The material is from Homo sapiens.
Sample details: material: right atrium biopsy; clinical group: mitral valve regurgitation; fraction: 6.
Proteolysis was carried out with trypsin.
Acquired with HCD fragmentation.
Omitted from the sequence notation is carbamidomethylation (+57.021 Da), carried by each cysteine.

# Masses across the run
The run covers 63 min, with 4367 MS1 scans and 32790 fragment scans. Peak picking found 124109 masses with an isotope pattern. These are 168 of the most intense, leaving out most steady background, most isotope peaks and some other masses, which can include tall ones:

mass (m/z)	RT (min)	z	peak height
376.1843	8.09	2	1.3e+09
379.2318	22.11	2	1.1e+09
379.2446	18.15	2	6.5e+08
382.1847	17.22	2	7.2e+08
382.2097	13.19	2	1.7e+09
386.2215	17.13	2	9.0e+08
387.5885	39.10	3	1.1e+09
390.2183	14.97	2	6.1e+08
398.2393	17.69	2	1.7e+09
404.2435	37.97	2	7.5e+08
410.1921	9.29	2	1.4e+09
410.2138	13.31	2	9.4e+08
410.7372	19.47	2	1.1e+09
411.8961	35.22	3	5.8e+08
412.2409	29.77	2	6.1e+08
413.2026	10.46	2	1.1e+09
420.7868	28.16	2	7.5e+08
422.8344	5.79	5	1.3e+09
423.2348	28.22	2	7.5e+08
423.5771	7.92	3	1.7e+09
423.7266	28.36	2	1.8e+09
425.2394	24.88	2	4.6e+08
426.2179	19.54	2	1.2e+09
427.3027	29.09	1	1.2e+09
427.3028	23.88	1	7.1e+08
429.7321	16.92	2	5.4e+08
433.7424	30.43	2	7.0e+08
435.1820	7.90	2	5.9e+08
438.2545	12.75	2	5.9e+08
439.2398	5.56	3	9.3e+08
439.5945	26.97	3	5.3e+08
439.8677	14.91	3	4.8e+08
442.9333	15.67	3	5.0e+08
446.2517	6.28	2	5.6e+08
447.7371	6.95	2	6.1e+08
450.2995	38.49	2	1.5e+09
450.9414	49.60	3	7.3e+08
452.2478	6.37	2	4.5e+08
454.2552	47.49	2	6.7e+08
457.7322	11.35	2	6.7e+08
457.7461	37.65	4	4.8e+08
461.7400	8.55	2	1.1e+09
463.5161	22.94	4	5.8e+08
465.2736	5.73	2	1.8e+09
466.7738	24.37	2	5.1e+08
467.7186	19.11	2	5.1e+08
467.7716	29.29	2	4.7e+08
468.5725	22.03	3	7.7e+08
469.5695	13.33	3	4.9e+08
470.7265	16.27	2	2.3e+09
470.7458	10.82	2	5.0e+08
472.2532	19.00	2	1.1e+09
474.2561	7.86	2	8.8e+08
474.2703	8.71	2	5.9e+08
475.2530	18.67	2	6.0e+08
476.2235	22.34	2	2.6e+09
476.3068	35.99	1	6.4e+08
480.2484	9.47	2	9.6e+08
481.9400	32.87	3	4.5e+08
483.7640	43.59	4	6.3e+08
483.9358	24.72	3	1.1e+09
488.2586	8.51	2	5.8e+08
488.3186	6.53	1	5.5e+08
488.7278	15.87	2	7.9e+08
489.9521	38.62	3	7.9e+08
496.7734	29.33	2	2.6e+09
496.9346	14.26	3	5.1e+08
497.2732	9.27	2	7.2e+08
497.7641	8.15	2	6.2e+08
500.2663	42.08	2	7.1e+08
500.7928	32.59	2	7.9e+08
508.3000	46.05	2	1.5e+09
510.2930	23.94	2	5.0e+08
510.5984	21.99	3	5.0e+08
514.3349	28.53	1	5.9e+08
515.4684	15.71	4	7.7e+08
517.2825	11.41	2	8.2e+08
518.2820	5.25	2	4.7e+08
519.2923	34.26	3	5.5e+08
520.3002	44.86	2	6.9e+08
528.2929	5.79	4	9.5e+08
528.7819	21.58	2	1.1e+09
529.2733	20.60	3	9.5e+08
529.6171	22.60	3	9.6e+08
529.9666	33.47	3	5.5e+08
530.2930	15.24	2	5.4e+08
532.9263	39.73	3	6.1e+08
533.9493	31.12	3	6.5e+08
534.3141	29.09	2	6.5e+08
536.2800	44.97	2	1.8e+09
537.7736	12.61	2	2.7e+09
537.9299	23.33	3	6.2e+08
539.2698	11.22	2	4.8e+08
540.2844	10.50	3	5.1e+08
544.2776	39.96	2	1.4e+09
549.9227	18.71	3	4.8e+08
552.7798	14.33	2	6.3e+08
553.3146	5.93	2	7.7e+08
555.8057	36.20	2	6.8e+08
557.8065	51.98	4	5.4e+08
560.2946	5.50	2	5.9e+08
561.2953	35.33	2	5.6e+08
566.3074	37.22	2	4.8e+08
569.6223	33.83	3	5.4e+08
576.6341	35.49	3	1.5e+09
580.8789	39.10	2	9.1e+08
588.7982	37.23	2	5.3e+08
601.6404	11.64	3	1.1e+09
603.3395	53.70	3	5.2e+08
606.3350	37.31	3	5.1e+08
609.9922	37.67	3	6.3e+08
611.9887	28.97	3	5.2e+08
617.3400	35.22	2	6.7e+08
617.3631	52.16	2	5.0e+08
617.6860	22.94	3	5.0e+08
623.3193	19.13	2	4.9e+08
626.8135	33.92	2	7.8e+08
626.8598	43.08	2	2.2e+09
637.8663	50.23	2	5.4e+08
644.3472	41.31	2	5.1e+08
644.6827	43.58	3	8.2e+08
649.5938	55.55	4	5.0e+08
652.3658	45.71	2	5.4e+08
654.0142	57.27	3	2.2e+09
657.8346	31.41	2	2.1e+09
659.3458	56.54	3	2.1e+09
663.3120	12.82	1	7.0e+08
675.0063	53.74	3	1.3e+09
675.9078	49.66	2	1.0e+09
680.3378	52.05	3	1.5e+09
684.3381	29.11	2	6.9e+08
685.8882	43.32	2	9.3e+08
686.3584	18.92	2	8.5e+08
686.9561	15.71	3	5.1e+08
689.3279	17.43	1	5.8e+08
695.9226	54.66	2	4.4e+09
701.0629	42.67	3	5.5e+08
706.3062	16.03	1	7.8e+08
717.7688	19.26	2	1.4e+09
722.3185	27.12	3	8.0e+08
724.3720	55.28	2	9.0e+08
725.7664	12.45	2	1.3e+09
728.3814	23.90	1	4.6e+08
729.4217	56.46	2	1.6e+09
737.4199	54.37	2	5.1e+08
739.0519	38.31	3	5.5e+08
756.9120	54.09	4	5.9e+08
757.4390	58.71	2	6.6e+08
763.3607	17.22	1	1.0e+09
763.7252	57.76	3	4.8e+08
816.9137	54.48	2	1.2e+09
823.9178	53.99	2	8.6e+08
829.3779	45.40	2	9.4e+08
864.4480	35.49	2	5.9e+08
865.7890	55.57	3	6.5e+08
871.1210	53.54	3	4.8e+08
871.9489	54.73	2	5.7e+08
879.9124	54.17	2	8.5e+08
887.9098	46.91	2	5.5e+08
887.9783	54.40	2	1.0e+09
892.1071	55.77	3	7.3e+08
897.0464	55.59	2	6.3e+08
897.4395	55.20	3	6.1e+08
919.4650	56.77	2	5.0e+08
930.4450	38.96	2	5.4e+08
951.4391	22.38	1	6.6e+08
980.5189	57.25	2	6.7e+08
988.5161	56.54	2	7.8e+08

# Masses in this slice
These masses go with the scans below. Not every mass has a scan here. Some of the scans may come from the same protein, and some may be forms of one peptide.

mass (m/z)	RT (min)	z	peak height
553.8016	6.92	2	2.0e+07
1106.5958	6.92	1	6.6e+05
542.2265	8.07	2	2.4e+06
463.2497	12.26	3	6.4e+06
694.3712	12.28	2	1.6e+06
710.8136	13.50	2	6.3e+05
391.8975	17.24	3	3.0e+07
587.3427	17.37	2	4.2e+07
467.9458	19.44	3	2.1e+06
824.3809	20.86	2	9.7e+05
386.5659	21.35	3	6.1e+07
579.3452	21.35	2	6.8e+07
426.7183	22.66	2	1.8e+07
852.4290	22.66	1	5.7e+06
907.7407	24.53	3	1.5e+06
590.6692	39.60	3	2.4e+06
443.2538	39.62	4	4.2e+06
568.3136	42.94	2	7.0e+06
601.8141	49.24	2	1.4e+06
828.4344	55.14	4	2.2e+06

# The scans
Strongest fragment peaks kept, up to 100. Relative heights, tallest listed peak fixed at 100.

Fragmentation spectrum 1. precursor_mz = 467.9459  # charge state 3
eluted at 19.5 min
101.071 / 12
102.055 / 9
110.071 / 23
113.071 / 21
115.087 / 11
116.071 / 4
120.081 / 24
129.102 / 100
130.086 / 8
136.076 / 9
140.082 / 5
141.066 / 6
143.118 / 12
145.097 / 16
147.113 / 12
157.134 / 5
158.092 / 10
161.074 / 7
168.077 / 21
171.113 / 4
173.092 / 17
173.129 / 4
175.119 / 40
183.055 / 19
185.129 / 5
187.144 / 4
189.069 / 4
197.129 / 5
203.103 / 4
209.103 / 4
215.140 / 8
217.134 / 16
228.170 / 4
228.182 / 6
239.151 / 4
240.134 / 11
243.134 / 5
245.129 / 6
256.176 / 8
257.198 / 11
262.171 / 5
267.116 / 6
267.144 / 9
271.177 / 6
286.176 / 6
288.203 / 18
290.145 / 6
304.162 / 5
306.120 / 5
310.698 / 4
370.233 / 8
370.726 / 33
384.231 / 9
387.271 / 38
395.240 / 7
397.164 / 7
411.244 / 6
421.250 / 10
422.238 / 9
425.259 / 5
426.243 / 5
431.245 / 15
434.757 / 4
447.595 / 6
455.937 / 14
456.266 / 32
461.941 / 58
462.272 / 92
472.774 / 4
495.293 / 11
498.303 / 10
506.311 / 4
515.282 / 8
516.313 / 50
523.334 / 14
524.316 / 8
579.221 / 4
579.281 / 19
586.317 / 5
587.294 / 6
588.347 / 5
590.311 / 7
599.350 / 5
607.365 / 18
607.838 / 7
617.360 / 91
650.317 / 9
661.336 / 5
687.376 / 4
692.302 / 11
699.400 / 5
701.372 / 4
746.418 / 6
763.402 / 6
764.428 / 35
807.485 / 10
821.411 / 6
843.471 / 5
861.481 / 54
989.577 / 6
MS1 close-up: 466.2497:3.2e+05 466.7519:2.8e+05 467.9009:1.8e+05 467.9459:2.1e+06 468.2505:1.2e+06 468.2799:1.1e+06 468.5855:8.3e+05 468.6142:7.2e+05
Peaks accounted for: 175.12 y1, 288.20 y2, 387.27 y3, 516.31 y4, 617.36 y5, 764.43 y6, 861.48 y7, 431.25 y7++, 989.58 y8, 495.29 y8++, 425.26 y11+++, 271.18 b5++, 498.30 y4-H2O, 599.35 y5-H2O, 746.42 y6-H2O, 843.47 y7-H2O, 422.24 y7-H2O++, 168.08 b2-H2O, 267.14 b3-H2O, 395.24 b4-H2O, 523.33 b5-H2O, 524.32 b5-NH3, 262.17 b5-H2O++, 310.70 b6-H2O++, 384.23 b7-H2O++, 434.76 b8-H2O++, 101.07 a1, 158.09 a2, 461.94 prec-H2O+++, 462.27 prec-NH3+++, 217.13 internal PF-CO, 228.17 internal VK, 245.13 internal PF, 257.20 internal KK, 102.06 imm(E), 120.08 imm(F)
Hits:
#1 QGVKKPFTEVIR (confidence 99%)
Source protein: Alanine aminotransferase 1 (GPT, P24298)

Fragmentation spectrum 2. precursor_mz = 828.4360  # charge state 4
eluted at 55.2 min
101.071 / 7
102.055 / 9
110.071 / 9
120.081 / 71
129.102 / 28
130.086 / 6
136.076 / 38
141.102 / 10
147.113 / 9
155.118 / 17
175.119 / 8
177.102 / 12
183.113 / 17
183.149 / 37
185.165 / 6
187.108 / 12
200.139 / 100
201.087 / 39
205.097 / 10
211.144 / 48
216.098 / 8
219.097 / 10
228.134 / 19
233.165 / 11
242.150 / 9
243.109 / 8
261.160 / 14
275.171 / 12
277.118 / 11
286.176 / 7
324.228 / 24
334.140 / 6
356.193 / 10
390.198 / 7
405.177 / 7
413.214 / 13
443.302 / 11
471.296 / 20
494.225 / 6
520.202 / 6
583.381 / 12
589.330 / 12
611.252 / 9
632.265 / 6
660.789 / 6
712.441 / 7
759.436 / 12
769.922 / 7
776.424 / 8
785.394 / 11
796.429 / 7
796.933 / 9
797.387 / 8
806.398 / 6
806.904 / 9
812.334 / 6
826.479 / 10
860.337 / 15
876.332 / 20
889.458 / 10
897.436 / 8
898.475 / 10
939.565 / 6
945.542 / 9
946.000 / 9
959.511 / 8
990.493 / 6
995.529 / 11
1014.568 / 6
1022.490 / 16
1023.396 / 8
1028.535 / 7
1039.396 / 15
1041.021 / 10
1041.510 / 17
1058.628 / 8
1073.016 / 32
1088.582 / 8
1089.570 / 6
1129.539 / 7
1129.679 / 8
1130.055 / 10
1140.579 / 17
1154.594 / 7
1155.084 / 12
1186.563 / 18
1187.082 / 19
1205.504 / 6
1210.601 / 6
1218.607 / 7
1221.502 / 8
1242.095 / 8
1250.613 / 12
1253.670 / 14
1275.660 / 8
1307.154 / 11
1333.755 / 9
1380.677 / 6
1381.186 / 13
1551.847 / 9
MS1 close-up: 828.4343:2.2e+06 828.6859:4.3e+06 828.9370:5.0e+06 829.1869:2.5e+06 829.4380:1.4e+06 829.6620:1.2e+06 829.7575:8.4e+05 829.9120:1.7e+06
Peaks accounted for: 147.11 y1, 275.17 y3, 390.20 y4, 589.33 y6, 759.44 y8, 959.51 y10, 1380.68 y13, 797.39 y15++, 1022.49 y19++, 1073.02 y20++, 1250.61 y23++, 1307.15 y24++, 1028.54 y28+++, 228.13 b2, 939.57 b8, 129.10 y1-H2O, 130.09 y1-NH3, 990.49 y19-CH4SO++, 1041.02 y20-CH4SO++, 1218.61 y23-CH4SO++, 1242.10 y23-NH3++, 200.14 a2, 242.15 internal GIA, 324.23 internal IPL, 356.19 internal LQN, 471.30 internal PLLF, 712.44 internal PLLFLQ, 101.07 imm(Q), 102.06 imm(E), 120.08 imm(F), 136.08 imm(Y)
Hits:
#1 NIPLLFLQNITGFM(ox)VGREYEAEGIAKDGAK (confidence 99%)
Source protein: Methylcrotonoyl-CoA carboxylase beta chain, mitochondrial (MCCC2, Q9HCC0)

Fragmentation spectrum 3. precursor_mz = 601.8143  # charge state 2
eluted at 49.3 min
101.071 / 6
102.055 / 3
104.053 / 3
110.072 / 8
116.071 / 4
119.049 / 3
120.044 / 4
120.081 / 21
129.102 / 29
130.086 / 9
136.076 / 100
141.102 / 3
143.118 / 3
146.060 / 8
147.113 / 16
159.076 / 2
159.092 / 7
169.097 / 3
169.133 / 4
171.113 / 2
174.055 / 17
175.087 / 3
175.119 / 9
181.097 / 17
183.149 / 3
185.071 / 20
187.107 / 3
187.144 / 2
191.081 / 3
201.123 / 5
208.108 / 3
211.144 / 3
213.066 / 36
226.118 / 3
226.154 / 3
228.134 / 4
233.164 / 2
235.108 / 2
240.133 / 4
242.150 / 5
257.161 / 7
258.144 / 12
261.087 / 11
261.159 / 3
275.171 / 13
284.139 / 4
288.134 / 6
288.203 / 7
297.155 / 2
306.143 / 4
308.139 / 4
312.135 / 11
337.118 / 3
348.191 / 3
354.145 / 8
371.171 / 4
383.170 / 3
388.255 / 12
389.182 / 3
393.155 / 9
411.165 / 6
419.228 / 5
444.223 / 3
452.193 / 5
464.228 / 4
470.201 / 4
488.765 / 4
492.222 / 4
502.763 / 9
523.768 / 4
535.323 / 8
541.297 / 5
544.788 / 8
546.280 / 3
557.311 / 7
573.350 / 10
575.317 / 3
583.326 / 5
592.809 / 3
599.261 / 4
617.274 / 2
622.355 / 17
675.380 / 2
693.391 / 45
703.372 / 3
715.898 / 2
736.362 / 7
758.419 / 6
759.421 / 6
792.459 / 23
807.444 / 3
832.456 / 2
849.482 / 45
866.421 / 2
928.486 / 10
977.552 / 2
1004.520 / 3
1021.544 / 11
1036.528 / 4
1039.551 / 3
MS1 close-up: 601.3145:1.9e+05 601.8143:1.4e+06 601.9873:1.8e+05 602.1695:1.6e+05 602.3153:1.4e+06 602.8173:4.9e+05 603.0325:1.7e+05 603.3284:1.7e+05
Peaks accounted for: 147.11 y1, 275.17 y2, 388.26 y3, 535.32 y4, 622.36 y5, 693.39 y6, 792.46 y7, 849.48 y8, 1039.55 y9, 354.15 b2, 411.17 b3, 129.10 y1-H2O, 130.09 y1-NH3, 257.16 y2-H2O, 258.14 y2-NH3, 675.38 y6-H2O, 832.46 y8-NH3, 1021.54 y9-H2O, 393.16 b3-H2O, 492.22 b4-H2O, 383.17 a3, 592.81 prec-H2O++, 143.12 internal VA-CO, 159.08 internal AS, 171.11 internal VA, 228.13 internal GVA, 233.16 internal FL-CO, 235.11 internal SF, 242.15 internal LQ, 261.16 internal FL, 288.13 internal ASF-H2O, 306.14 internal ASF, 348.19 internal SFL, 419.23 internal ASFL, 101.07 imm(Q), 120.08 imm(F), 136.08 imm(Y), 159.09 imm(W)
Hits:
#1 YW(kyn)GVASFLQK (confidence 90%)
Source protein: Retinol-binding protein 4 (RBP4, P02753)

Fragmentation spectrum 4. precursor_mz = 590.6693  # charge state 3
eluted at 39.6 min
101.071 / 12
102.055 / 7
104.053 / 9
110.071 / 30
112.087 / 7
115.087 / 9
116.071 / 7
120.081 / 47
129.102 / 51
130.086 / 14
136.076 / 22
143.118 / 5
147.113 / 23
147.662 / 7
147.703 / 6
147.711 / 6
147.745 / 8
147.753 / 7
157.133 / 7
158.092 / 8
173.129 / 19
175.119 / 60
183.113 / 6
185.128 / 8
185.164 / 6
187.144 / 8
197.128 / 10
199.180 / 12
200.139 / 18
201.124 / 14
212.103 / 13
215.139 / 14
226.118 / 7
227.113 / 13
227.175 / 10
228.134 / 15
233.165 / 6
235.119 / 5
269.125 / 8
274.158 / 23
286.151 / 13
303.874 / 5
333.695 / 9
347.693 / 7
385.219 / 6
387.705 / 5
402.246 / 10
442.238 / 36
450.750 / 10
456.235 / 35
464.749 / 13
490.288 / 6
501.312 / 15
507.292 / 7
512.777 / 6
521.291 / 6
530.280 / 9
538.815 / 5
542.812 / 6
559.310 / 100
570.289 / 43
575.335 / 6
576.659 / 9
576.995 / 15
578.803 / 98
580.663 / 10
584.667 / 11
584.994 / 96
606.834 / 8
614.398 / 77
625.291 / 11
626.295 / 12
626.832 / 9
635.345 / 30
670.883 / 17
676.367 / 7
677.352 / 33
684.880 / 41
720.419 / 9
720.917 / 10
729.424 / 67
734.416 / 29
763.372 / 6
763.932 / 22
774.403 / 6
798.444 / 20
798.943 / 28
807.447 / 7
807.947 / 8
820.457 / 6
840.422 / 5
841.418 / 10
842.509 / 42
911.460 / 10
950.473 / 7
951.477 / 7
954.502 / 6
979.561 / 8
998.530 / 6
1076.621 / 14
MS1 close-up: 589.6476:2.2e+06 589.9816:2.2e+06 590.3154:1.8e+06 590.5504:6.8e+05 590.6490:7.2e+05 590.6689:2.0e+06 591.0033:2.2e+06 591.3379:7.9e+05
Peaks accounted for: 175.12 y1, 402.25 y3, 501.31 y4, 614.40 y5, 729.42 y6, 842.51 y7, 979.56 y8, 490.29 y8++, 1076.62 y9, 538.82 y9++, 763.93 y12++, 274.16 b4++, 347.69 b5++, 464.75 b7++, 521.29 b8++, 578.80 b9++, 635.35 b10++, 684.88 b11++, 734.42 b12++, 798.44 b13++, 158.09 y1-NH3, 286.15 y2-NH3, 385.22 y3-NH3, 227.11 b2-NH3, 530.28 b4-NH3, 676.37 b5-H2O, 677.35 b5-NH3, 774.40 b6-NH3, 387.71 b6-NH3++, 911.46 b7-NH3, 456.24 b7-NH3++, 512.78 b8-NH3++, 570.29 b9-NH3++, 626.83 b10-NH3++, 584.67 prec-H2O+++, 584.99 prec-NH3+++, 200.14 internal VQ-CO, 228.13 internal VQ, 235.12 internal PH, 101.07 imm(Q), 110.07 imm(H), 112.09 imm(R-NH3), 120.08 imm(F), 798.94 b13++ isotope
Hits:
#1 SRFRFPHIDLVVQR (confidence 99%)
Source protein: Protein Niban 1 (NIBAN1, Q9BZQ8)

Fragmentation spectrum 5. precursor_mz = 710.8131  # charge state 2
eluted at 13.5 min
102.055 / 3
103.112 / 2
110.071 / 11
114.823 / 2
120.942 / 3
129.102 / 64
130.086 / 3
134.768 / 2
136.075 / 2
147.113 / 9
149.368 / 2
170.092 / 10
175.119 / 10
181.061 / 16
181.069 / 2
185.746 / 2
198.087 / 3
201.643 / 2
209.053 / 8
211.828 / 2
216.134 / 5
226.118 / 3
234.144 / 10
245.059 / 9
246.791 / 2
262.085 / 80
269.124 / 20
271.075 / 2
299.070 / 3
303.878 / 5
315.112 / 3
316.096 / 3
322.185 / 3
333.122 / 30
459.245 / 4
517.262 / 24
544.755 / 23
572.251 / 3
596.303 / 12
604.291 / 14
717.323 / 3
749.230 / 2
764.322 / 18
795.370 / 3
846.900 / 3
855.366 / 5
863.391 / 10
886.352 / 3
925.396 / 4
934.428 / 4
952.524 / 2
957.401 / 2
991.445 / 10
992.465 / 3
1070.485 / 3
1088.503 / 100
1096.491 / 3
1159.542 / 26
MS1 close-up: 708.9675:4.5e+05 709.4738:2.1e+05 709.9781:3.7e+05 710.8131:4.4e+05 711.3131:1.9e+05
Peaks accounted for: 147.11 y1, 234.14 y2, 517.26 y5, 604.29 y6, 764.32 y7, 863.39 y8, 934.43 y9, 991.45 y10, 1088.50 y11, 544.76 y11++, 1159.54 y12, 262.09 b2, 333.12 b3, 129.10 y1-H2O, 130.09 y1-NH3, 216.13 y2-H2O, 1070.49 y11-H2O, 198.09 b2-CH4SO, 245.06 b2-NH3, 269.12 b3-CH4SO, 315.11 b3-H2O, 316.10 b3-NH3, 886.35 b9-H2O, 226.12 internal APG, 572.25 internal PGAVCS, 102.06 imm(E)
Hits:
#1 NM(ox)APGAVCSPGESK (confidence 99%)
Source protein: 182 kDa tankyrase-1-binding protein (TNKS1BP1, Q9C0C2)

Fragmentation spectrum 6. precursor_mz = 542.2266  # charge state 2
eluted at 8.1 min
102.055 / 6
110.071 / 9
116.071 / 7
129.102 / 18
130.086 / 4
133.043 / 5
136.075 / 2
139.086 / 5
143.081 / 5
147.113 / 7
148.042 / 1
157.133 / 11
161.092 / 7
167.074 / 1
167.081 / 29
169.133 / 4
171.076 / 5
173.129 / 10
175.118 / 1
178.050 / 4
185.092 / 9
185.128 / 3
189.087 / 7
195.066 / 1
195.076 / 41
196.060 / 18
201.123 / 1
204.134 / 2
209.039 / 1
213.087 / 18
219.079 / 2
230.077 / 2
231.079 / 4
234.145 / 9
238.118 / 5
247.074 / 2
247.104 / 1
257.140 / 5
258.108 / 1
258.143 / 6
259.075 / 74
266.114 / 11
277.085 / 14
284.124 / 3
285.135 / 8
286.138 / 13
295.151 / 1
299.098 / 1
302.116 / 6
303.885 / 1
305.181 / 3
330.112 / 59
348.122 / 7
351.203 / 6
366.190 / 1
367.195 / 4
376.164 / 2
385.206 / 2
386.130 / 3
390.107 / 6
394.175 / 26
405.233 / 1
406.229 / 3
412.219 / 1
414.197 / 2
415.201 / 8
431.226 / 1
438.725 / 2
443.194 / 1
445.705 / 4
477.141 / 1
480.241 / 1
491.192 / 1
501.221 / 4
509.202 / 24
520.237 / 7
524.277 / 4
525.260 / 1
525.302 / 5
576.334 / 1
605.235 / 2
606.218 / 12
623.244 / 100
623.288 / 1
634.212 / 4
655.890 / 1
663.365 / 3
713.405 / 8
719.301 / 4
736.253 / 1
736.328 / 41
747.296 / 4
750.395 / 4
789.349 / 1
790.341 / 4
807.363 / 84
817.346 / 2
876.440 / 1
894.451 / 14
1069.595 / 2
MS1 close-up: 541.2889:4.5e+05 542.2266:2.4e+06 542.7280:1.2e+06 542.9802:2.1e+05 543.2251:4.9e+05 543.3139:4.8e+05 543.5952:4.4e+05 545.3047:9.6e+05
Peaks accounted for: 147.11 y1, 234.15 y2, 394.18 y3, 509.20 y4, 623.24 y5, 736.33 y6, 807.36 y7, 277.09 b2, 348.12 b3, 129.10 y1-H2O, 130.09 y1-NH3, 376.16 y3-H2O, 491.19 y4-H2O, 605.24 y5-H2O, 606.22 y5-NH3, 719.30 y6-NH3, 789.35 y7-H2O, 790.34 y7-NH3, 213.09 b2-CH4SO, 259.08 b2-H2O, 284.12 b3-CH4SO, 330.11 b3-H2O, 443.19 b4-H2O, 102.06 a1, 157.13 internal AI-CO, 185.13 internal AI, 219.08 internal M(ox)A, 230.08 internal ND, 390.11 internal NDC, 414.20 internal AIND, 477.14 internal NDCS, 133.04 imm(C(cam))
Hits:
#1 EM(ox)AINDCSK (confidence 99%)
Source protein: Tetratricopeptide repeat protein 1 (TTC1, Q99614)

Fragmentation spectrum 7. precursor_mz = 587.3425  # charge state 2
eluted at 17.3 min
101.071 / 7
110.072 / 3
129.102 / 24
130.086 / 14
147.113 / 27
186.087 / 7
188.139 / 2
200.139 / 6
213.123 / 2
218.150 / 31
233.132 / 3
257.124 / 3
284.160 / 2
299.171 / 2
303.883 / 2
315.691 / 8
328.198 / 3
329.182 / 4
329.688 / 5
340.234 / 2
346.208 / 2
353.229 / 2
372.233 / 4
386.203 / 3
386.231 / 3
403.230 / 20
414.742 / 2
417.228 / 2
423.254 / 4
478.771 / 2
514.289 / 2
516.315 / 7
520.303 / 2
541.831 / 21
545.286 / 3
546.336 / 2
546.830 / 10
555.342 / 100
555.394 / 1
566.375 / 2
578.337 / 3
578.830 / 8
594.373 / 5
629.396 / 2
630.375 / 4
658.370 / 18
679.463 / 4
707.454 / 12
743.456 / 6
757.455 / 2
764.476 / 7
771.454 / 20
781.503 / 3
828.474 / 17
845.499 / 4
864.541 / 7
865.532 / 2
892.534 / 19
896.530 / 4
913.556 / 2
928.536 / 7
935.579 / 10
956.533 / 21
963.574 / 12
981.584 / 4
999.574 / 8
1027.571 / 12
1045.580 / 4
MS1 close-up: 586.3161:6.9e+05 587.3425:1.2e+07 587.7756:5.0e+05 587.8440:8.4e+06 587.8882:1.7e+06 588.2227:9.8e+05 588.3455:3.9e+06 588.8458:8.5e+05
Peaks accounted for: 147.11 y1, 218.15 y2, 346.21 y3, 403.23 y4, 516.32 y5, 629.40 y6, 757.46 y7, 913.56 y8, 417.23 b3, 545.29 b4, 658.37 b5, 329.69 b5++, 771.45 b6, 386.23 b6++, 828.47 b7, 414.74 b7++, 956.53 b8, 478.77 b8++, 1027.57 b9, 514.29 b9++, 129.10 y1-H2O, 130.09 y1-NH3, 200.14 y2-H2O, 328.20 y3-H2O, 329.18 y3-NH3, 386.20 y4-NH3, 896.53 y8-NH3, 353.23 b3-CH4SO, 594.37 b5-CH4SO, 707.45 b6-CH4SO, 764.48 b7-CH4SO, 892.53 b8-CH4SO, 963.57 b9-CH4SO, 233.13 a2, 630.38 a5, 743.46 a6, 928.54 a8, 999.57 a9, 555.34 prec-CH4SO++, 578.34 prec-H2O++, 578.83 prec-NH3++, 186.09 internal GQ, 257.12 internal GQA, 299.17 internal IGQ, 101.07 imm(Q)
Hits:
#1 M(ox)LRQIIGQAK (confidence 99%)
Source protein: Cytochrome c oxidase subunit NDUFA4 (NDUFA4, O00483)

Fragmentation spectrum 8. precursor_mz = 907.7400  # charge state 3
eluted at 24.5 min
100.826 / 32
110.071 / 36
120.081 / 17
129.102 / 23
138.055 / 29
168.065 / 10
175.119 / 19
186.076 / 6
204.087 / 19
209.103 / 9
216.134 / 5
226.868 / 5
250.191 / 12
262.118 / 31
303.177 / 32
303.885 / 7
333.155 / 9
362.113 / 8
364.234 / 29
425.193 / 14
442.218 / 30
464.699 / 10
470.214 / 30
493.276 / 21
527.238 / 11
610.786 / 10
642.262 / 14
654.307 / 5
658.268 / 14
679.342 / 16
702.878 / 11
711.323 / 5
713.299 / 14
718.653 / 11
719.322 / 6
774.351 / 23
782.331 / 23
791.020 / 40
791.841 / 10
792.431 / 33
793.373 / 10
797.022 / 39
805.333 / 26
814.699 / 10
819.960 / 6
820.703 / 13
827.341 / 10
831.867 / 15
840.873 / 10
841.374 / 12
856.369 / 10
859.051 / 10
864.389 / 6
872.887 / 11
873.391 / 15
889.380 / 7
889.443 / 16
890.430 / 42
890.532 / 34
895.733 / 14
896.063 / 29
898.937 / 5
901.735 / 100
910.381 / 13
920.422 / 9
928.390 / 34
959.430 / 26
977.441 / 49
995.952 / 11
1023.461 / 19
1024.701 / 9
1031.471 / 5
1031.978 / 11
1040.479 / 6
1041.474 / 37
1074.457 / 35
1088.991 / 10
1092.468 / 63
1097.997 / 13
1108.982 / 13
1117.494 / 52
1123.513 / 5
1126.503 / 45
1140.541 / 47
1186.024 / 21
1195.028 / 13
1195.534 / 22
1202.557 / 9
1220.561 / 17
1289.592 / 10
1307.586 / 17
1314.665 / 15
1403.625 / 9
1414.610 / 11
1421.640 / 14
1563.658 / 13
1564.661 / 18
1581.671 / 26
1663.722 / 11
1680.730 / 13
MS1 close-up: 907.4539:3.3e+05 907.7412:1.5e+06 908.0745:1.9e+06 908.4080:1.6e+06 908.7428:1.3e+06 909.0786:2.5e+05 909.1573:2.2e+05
Peaks accounted for: 175.12 y1, 303.18 y2, 920.42 y8, 977.44 y9, 1092.47 y10, 1220.56 y11, 610.79 y11++, 1307.59 y12, 654.31 y12++, 1421.64 y13, 711.32 y13++, 1581.67 y14, 1680.73 y15, 840.87 y15++, 1040.48 y19++, 1098.00 y20++, 1126.50 y21++, 1195.03 y22++, 797.02 y22+++, 820.70 y23+++, 262.12 b2, 333.16 b3, 470.21 b4, 527.24 b5, 642.26 b6, 713.30 b7, 827.34 b8, 928.39 b9, 464.70 b9++, 1041.47 b10, 1140.54 b11, 1414.61 b13, 872.89 b16++, 774.35 y6-H2O, 959.43 y9-H2O, 1074.46 y10-H2O, 1202.56 y11-H2O, 1289.59 y12-H2O, 1403.63 y13-H2O, 1563.66 y14-H2O, 782.33 y14-H2O++, 1663.72 y15-NH3, 831.87 y15-H2O++, 995.95 y18-H2O++, 1031.47 y19-H2O++, 1088.99 y20-H2O++, 1117.49 y21-H2O++, 1186.02 y22-H2O++, 910.38 b9-H2O, 1023.46 b10-H2O, 1123.51 b11-NH3, 442.22 a4, 901.74 prec-H2O+++, 209.10 internal AH, 216.13 internal SK, 362.11 internal CNS, 110.07 imm(H), 120.08 imm(F), 841.37 y15++ isotope, 873.39 b16++ isotope, 1031.98 y19-H2O++ isotope, 1195.53 y22++ isotope, 1564.66 y14-H2O isotope
Hits:
#1 FNAHGDANTIVCNSKDGGAW(ox)GTEQR (confidence 70%)
Source protein: Galectin-1 (LGALS1, P09382), if the peptide is right

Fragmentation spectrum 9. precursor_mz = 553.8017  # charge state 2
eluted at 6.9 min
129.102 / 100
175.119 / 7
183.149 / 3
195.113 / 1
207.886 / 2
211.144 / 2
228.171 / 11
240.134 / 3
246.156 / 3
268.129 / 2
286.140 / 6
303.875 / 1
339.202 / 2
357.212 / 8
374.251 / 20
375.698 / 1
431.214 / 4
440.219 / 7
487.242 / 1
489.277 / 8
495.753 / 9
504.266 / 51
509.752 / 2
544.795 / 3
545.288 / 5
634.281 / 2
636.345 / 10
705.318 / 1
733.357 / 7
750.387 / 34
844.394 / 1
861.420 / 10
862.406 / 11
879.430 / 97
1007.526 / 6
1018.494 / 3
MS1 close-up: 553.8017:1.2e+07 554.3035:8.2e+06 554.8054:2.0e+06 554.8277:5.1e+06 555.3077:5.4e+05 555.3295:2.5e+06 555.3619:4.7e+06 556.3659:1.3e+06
Peaks accounted for: 175.12 y1, 246.16 y2, 374.25 y3, 489.28 y4, 636.35 y5, 750.39 y6, 375.70 y6++, 879.43 y7, 440.22 y7++, 1007.53 y8, 504.27 y8++, 228.17 b2, 357.21 b3, 733.36 b6, 861.42 y7-H2O, 862.41 y7-NH3, 431.21 y7-H2O++, 495.75 y8-NH3++, 211.14 b2-NH3, 339.20 b3-H2O, 544.80 prec-H2O++, 545.29 prec-NH3++
Hits:
#1 VKENFDKAR (confidence 99%)
Source protein: Retinol-binding protein 4 (RBP4, P02753)

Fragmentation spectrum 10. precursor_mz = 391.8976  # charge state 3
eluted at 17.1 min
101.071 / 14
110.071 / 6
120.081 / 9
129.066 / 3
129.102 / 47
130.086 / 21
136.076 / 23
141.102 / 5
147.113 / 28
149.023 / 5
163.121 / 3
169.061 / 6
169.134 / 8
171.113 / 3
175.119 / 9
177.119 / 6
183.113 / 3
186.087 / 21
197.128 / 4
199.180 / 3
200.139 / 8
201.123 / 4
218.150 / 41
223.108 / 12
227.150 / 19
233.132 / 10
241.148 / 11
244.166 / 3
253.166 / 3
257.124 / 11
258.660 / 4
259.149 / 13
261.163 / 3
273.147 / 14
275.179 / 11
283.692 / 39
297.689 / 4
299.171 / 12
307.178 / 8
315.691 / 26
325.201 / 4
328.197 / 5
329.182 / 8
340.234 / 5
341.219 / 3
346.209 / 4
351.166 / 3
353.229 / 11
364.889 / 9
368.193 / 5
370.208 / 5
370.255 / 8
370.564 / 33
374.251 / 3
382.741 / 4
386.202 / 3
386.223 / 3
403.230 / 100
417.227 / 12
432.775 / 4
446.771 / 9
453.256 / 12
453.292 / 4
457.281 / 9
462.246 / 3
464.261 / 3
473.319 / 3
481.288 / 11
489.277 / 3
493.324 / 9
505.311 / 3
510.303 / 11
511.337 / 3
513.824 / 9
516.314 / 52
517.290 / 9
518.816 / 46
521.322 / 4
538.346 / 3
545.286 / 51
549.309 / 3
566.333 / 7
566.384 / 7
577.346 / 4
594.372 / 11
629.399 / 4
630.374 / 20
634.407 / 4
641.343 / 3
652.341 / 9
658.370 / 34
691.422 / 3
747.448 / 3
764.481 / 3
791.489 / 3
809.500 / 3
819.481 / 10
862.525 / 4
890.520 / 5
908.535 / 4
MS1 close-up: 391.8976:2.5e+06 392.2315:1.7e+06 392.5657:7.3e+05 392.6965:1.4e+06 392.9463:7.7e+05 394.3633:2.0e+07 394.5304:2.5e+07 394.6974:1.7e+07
Same neutral mass as scan 7, in a different charge state and at about the same time. Shared peaks include scan 7's b4, b5, y1, y2, y3, y4, y5 and y6.
Peaks accounted for: 147.11 y1, 218.15 y2, 346.21 y3, 403.23 y4, 516.31 y5, 258.66 y5++, 629.40 y6, 457.28 y8++, 513.82 y9++, 417.23 b3, 545.29 b4, 273.15 b4++, 658.37 b5, 129.10 y1-H2O, 130.09 y1-NH3, 200.14 y2-H2O, 201.12 y2-NH3, 328.20 y3-H2O, 329.18 y3-NH3, 386.20 y4-NH3, 505.31 y9-NH3++, 197.13 b2-CH4SO, 353.23 b3-CH4SO, 481.29 b4-CH4SO, 594.37 b5-CH4SO, 641.34 b5-NH3, 764.48 b7-CH4SO, 233.13 a2, 517.29 a4, 630.37 a5, 370.56 prec-CH4SO+++, 386.22 prec-NH3+++, 257.12 internal GQA, 299.17 internal IGQ, 370.21 internal IGQA, 511.34 internal LRQI, 101.07 imm(Q)
Hits:
#1 M(ox)LRQIIGQAK (confidence 99%)
Source protein: Cytochrome c oxidase subunit NDUFA4 (NDUFA4, O00483)

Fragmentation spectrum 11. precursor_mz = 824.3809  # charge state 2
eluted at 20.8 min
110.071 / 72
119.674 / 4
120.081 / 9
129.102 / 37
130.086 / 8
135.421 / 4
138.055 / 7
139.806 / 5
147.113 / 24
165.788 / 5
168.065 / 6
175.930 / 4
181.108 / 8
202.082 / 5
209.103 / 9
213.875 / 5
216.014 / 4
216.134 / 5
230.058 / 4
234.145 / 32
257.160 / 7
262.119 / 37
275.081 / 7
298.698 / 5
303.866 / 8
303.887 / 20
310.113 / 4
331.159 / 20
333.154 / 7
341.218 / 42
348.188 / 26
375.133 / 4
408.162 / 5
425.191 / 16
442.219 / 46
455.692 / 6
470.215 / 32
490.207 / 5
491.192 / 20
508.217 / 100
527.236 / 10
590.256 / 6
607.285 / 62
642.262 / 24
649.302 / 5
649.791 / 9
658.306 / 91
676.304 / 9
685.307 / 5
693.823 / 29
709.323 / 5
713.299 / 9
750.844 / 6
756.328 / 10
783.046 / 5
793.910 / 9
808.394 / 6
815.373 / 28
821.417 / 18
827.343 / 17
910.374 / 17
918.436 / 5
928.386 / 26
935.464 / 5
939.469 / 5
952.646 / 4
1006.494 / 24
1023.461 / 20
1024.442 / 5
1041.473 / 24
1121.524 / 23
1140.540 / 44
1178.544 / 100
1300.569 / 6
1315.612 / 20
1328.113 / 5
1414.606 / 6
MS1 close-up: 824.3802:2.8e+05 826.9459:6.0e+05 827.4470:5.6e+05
Peaks accounted for: 147.11 y1, 234.15 y2, 348.19 y3, 508.22 y4, 607.29 y5, 821.42 y7, 935.46 y8, 1006.49 y9, 1121.52 y10, 1178.54 y11, 1315.61 y12, 658.31 y12++, 693.82 y13++, 750.84 y14++, 262.12 b2, 333.15 b3, 470.22 b4, 527.24 b5, 642.26 b6, 713.30 b7, 827.34 b8, 928.39 b9, 1041.47 b10, 1140.54 b11, 1300.57 b12, 1414.61 b13, 129.10 y1-H2O, 130.09 y1-NH3, 216.13 y2-H2O, 331.16 y3-NH3, 490.21 y4-H2O, 491.19 y4-NH3, 590.26 y5-NH3, 918.44 y8-NH3, 649.30 y12-H2O++, 649.79 y12-NH3++, 685.31 y13-NH3++, 910.37 b9-H2O, 455.69 b9-H2O++, 1023.46 b10-H2O, 1024.44 b10-NH3, 442.22 a4, 815.37 prec-H2O++, 181.11 internal AH-CO, 202.08 internal NS, 209.10 internal AH, 275.08 internal CN, 310.11 internal HGD, 110.07 imm(H), 120.08 imm(F)
Hits:
#1 FNAHGDANTIVCNSK (confidence 99%)
Source protein: Galectin-1 (LGALS1, P09382)

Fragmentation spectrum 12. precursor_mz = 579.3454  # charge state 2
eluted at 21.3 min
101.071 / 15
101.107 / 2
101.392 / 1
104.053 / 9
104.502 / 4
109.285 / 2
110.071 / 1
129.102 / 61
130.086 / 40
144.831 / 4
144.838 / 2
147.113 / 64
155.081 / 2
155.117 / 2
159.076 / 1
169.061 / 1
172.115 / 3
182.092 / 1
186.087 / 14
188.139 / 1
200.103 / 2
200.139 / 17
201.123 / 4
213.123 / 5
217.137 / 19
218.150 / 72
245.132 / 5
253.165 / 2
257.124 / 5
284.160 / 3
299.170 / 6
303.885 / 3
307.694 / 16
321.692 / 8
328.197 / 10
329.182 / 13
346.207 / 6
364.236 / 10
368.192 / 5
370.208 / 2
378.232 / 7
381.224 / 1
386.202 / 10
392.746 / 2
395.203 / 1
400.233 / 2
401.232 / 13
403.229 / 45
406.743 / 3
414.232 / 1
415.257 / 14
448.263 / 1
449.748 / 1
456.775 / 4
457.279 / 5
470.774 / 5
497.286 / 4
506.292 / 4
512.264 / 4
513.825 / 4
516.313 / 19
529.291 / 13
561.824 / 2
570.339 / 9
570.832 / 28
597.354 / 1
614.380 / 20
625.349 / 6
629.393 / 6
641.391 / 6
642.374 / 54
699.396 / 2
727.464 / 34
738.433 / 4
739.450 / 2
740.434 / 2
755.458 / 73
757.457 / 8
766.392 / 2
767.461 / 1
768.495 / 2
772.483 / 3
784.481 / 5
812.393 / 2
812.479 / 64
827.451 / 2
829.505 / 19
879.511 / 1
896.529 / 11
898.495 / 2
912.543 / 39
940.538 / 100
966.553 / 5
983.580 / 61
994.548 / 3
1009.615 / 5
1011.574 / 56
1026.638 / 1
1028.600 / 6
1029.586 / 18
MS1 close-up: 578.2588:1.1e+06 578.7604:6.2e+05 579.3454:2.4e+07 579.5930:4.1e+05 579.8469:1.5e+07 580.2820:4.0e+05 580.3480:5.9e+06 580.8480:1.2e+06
Against scan 7, the neutral mass is about 15.99 Da lighter. Recurring here: scan 7's y1, y2, y3, y4, y5, y6 and y7. Shifted by that mass, divided by the ion's charge: scan 7's b3 to 401.23, b4 to 529.29, b5 to 642.37, b5++ to 321.69, b6 to 755.46.
Peaks accounted for: 147.11 y1, 218.15 y2, 346.21 y3, 403.23 y4, 516.31 y5, 629.39 y6, 757.46 y7, 457.28 y8++, 1026.64 y9, 513.83 y9++, 245.13 b2, 401.23 b3, 529.29 b4, 642.37 b5, 321.69 b5++, 755.46 b6, 378.23 b6++, 812.48 b7, 406.74 b7++, 940.54 b8, 470.77 b8++, 1011.57 b9, 506.29 b9++, 129.10 y1-H2O, 130.09 y1-NH3, 200.14 y2-H2O, 201.12 y2-NH3, 328.20 y3-H2O, 329.18 y3-NH3, 386.20 y4-NH3, 740.43 y7-NH3, 896.53 y8-NH3, 1009.62 y9-NH3, 512.26 b4-NH3, 625.35 b5-NH3, 738.43 b6-NH3, 994.55 b9-NH3, 497.29 b9-H2O++, 217.14 a2, 614.38 a5, 727.46 a6, 784.48 a7, 912.54 a8, 983.58 a9, 570.34 prec-H2O++, 570.83 prec-NH3++, 186.09 internal GQ, 200.10 internal QA, 257.12 internal GQA, 299.17 internal IGQ, 370.21 internal IGQA, 101.07 imm(Q), 101.11 imm(K), 104.05 imm(M)
Hits:
#1 MLRQIIGQAK (confidence 99%)
Source protein: Cytochrome c oxidase subunit NDUFA4 (NDUFA4, O00483)

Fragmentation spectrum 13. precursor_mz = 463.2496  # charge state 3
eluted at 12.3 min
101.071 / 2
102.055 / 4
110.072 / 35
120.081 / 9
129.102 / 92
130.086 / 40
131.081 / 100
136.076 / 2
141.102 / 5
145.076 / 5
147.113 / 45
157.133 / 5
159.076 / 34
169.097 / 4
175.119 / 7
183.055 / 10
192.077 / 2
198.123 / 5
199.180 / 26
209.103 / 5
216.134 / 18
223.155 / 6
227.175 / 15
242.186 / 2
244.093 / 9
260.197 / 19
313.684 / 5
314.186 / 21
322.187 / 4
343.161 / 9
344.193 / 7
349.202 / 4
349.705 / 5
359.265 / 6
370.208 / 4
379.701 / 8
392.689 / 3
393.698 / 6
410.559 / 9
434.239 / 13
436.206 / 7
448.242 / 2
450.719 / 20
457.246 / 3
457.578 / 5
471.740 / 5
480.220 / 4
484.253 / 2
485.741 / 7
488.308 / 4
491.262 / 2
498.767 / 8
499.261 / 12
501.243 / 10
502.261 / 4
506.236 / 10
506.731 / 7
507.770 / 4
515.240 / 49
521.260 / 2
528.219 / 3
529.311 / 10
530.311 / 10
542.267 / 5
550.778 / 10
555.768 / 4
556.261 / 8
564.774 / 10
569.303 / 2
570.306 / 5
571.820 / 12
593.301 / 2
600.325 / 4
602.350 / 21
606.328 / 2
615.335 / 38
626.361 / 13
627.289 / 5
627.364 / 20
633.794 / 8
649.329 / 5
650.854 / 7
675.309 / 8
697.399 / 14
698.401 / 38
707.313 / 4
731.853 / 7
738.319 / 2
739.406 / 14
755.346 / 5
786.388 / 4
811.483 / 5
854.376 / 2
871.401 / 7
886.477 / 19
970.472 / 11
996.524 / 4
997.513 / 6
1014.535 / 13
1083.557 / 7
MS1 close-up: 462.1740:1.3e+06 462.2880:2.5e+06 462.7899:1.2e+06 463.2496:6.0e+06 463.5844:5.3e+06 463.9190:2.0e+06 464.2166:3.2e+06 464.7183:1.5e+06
Peaks accounted for: 147.11 y1, 260.20 y2, 359.27 y3, 488.31 y4, 602.35 y5, 739.41 y6, 370.21 y6++, 886.48 y7, 1014.54 y8, 507.77 y8++, 571.82 y9++, 615.34 y10++, 410.56 y10+++, 650.85 y11++, 434.24 y11+++, 159.08 b2, 502.26 b5, 649.33 b6, 786.39 b7, 393.70 b7++, 450.72 b8++, 515.24 b9++, 564.77 b10++, 129.10 y1-H2O, 130.09 y1-NH3, 242.19 y2-H2O, 996.52 y8-H2O, 997.51 y8-NH3, 498.77 y8-H2O++, 499.26 y8-NH3++, 606.33 y10-H2O++, 484.25 b5-H2O, 506.24 b9-H2O++, 506.73 b9-NH3++, 555.77 b10-H2O++, 556.26 b10-NH3++, 131.08 a2, 457.25 prec-H2O+++, 457.58 prec-NH3+++, 198.12 internal SK-H2O, 216.13 internal SK, 244.09 internal NE, 343.16 internal NEV, 344.19 internal SKQ, 480.22 internal HNEV, 491.26 internal SKQF, 528.22 internal FHNE, 101.07 imm(Q), 102.06 imm(E), 110.07 imm(H), 120.08 imm(F)
Hits:
#1 SASKQFHNEVLK (confidence 99%)
Source protein: Golgi-associated plant pathogenesis-related protein 1 (GLIPR2, Q9H4G4)

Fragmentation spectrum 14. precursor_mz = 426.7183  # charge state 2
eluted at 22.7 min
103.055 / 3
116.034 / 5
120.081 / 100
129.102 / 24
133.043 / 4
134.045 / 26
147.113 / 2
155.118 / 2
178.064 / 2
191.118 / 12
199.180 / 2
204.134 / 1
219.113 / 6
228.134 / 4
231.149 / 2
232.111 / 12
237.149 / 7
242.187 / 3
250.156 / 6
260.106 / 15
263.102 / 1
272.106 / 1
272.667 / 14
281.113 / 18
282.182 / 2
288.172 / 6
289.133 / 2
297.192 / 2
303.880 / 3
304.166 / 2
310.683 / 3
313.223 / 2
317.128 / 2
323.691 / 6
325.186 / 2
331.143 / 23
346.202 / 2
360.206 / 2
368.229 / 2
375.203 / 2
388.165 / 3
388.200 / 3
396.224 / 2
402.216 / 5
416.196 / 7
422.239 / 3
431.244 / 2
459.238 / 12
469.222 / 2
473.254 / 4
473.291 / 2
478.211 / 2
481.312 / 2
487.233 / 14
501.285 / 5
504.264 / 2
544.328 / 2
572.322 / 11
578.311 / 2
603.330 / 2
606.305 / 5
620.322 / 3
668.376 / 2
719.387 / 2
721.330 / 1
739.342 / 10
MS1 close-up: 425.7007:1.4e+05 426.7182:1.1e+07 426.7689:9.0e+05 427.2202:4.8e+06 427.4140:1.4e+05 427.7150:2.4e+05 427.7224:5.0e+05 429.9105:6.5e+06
Peaks accounted for: 134.05 y1, 281.11 y2, 739.34 y6, 242.19 b2, 402.22 b3, 501.29 b4, 572.32 b5, 719.39 b6, 116.03 y1-H2O, 263.10 y2-H2O, 721.33 y6-H2O, 473.29 a4, 544.33 a5, 191.12 internal AF-CO, 219.11 internal AF, 232.11 internal CV-CO, 260.11 internal CV, 289.13 internal KC, 331.14 internal CVA, 388.20 internal KCV, 459.24 internal KCVA, 478.21 internal CVAF, 120.08 imm(F), 133.04 imm(C(cam))
Hits:
#1 IKCVAFD (confidence 98%)
Source protein: Galectin-1 (LGALS1, P09382)

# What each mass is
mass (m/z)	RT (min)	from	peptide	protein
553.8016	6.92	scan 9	VKENFDKAR	RBP4
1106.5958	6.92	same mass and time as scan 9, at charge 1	VKENFDKAR	RBP4
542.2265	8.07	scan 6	EM(ox)AINDCSK	TTC1
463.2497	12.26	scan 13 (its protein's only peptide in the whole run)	SASKQFHNEVLK	GLIPR2 (rests on one peptide)
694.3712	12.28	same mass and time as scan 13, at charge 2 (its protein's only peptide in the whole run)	SASKQFHNEVLK	GLIPR2 (rests on one peptide)
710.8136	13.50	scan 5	NM(ox)APGAVCSPGESK	TNKS1BP1
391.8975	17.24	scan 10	M(ox)LRQIIGQAK	NDUFA4
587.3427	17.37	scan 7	M(ox)LRQIIGQAK	NDUFA4
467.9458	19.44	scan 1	QGVKKPFTEVIR	GPT
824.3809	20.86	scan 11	FNAHGDANTIVCNSK	LGALS1
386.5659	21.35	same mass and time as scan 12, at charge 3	MLRQIIGQAK	NDUFA4
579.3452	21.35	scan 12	MLRQIIGQAK	NDUFA4
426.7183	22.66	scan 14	IKCVAFD	LGALS1
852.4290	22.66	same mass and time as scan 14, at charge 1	IKCVAFD	LGALS1
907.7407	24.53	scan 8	FNAHGDANTIVCNSKDGGAW(ox)GTEQR (uncertain)	LGALS1, if the peptide is right
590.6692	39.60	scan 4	SRFRFPHIDLVVQR	NIBAN1
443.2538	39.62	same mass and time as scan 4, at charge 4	SRFRFPHIDLVVQR	NIBAN1
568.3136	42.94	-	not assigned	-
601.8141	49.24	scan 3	YW(kyn)GVASFLQK	RBP4
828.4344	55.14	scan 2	NIPLLFLQNITGFM(ox)VGREYEAEGIAKDGAK	MCCC2

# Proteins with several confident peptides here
- Scans 3 and 9: 2 peptides of Retinol-binding protein 4 (RBP4, P02753). These scans cover residues 29-37 and 108-117 of its 201 residues.
- Scans 11 and 14: 2 peptides of Galectin-1 (LGALS1, P09382). These scans cover residues 50-64 and 129-135 of its 135 residues. Scan 8 may belong here too.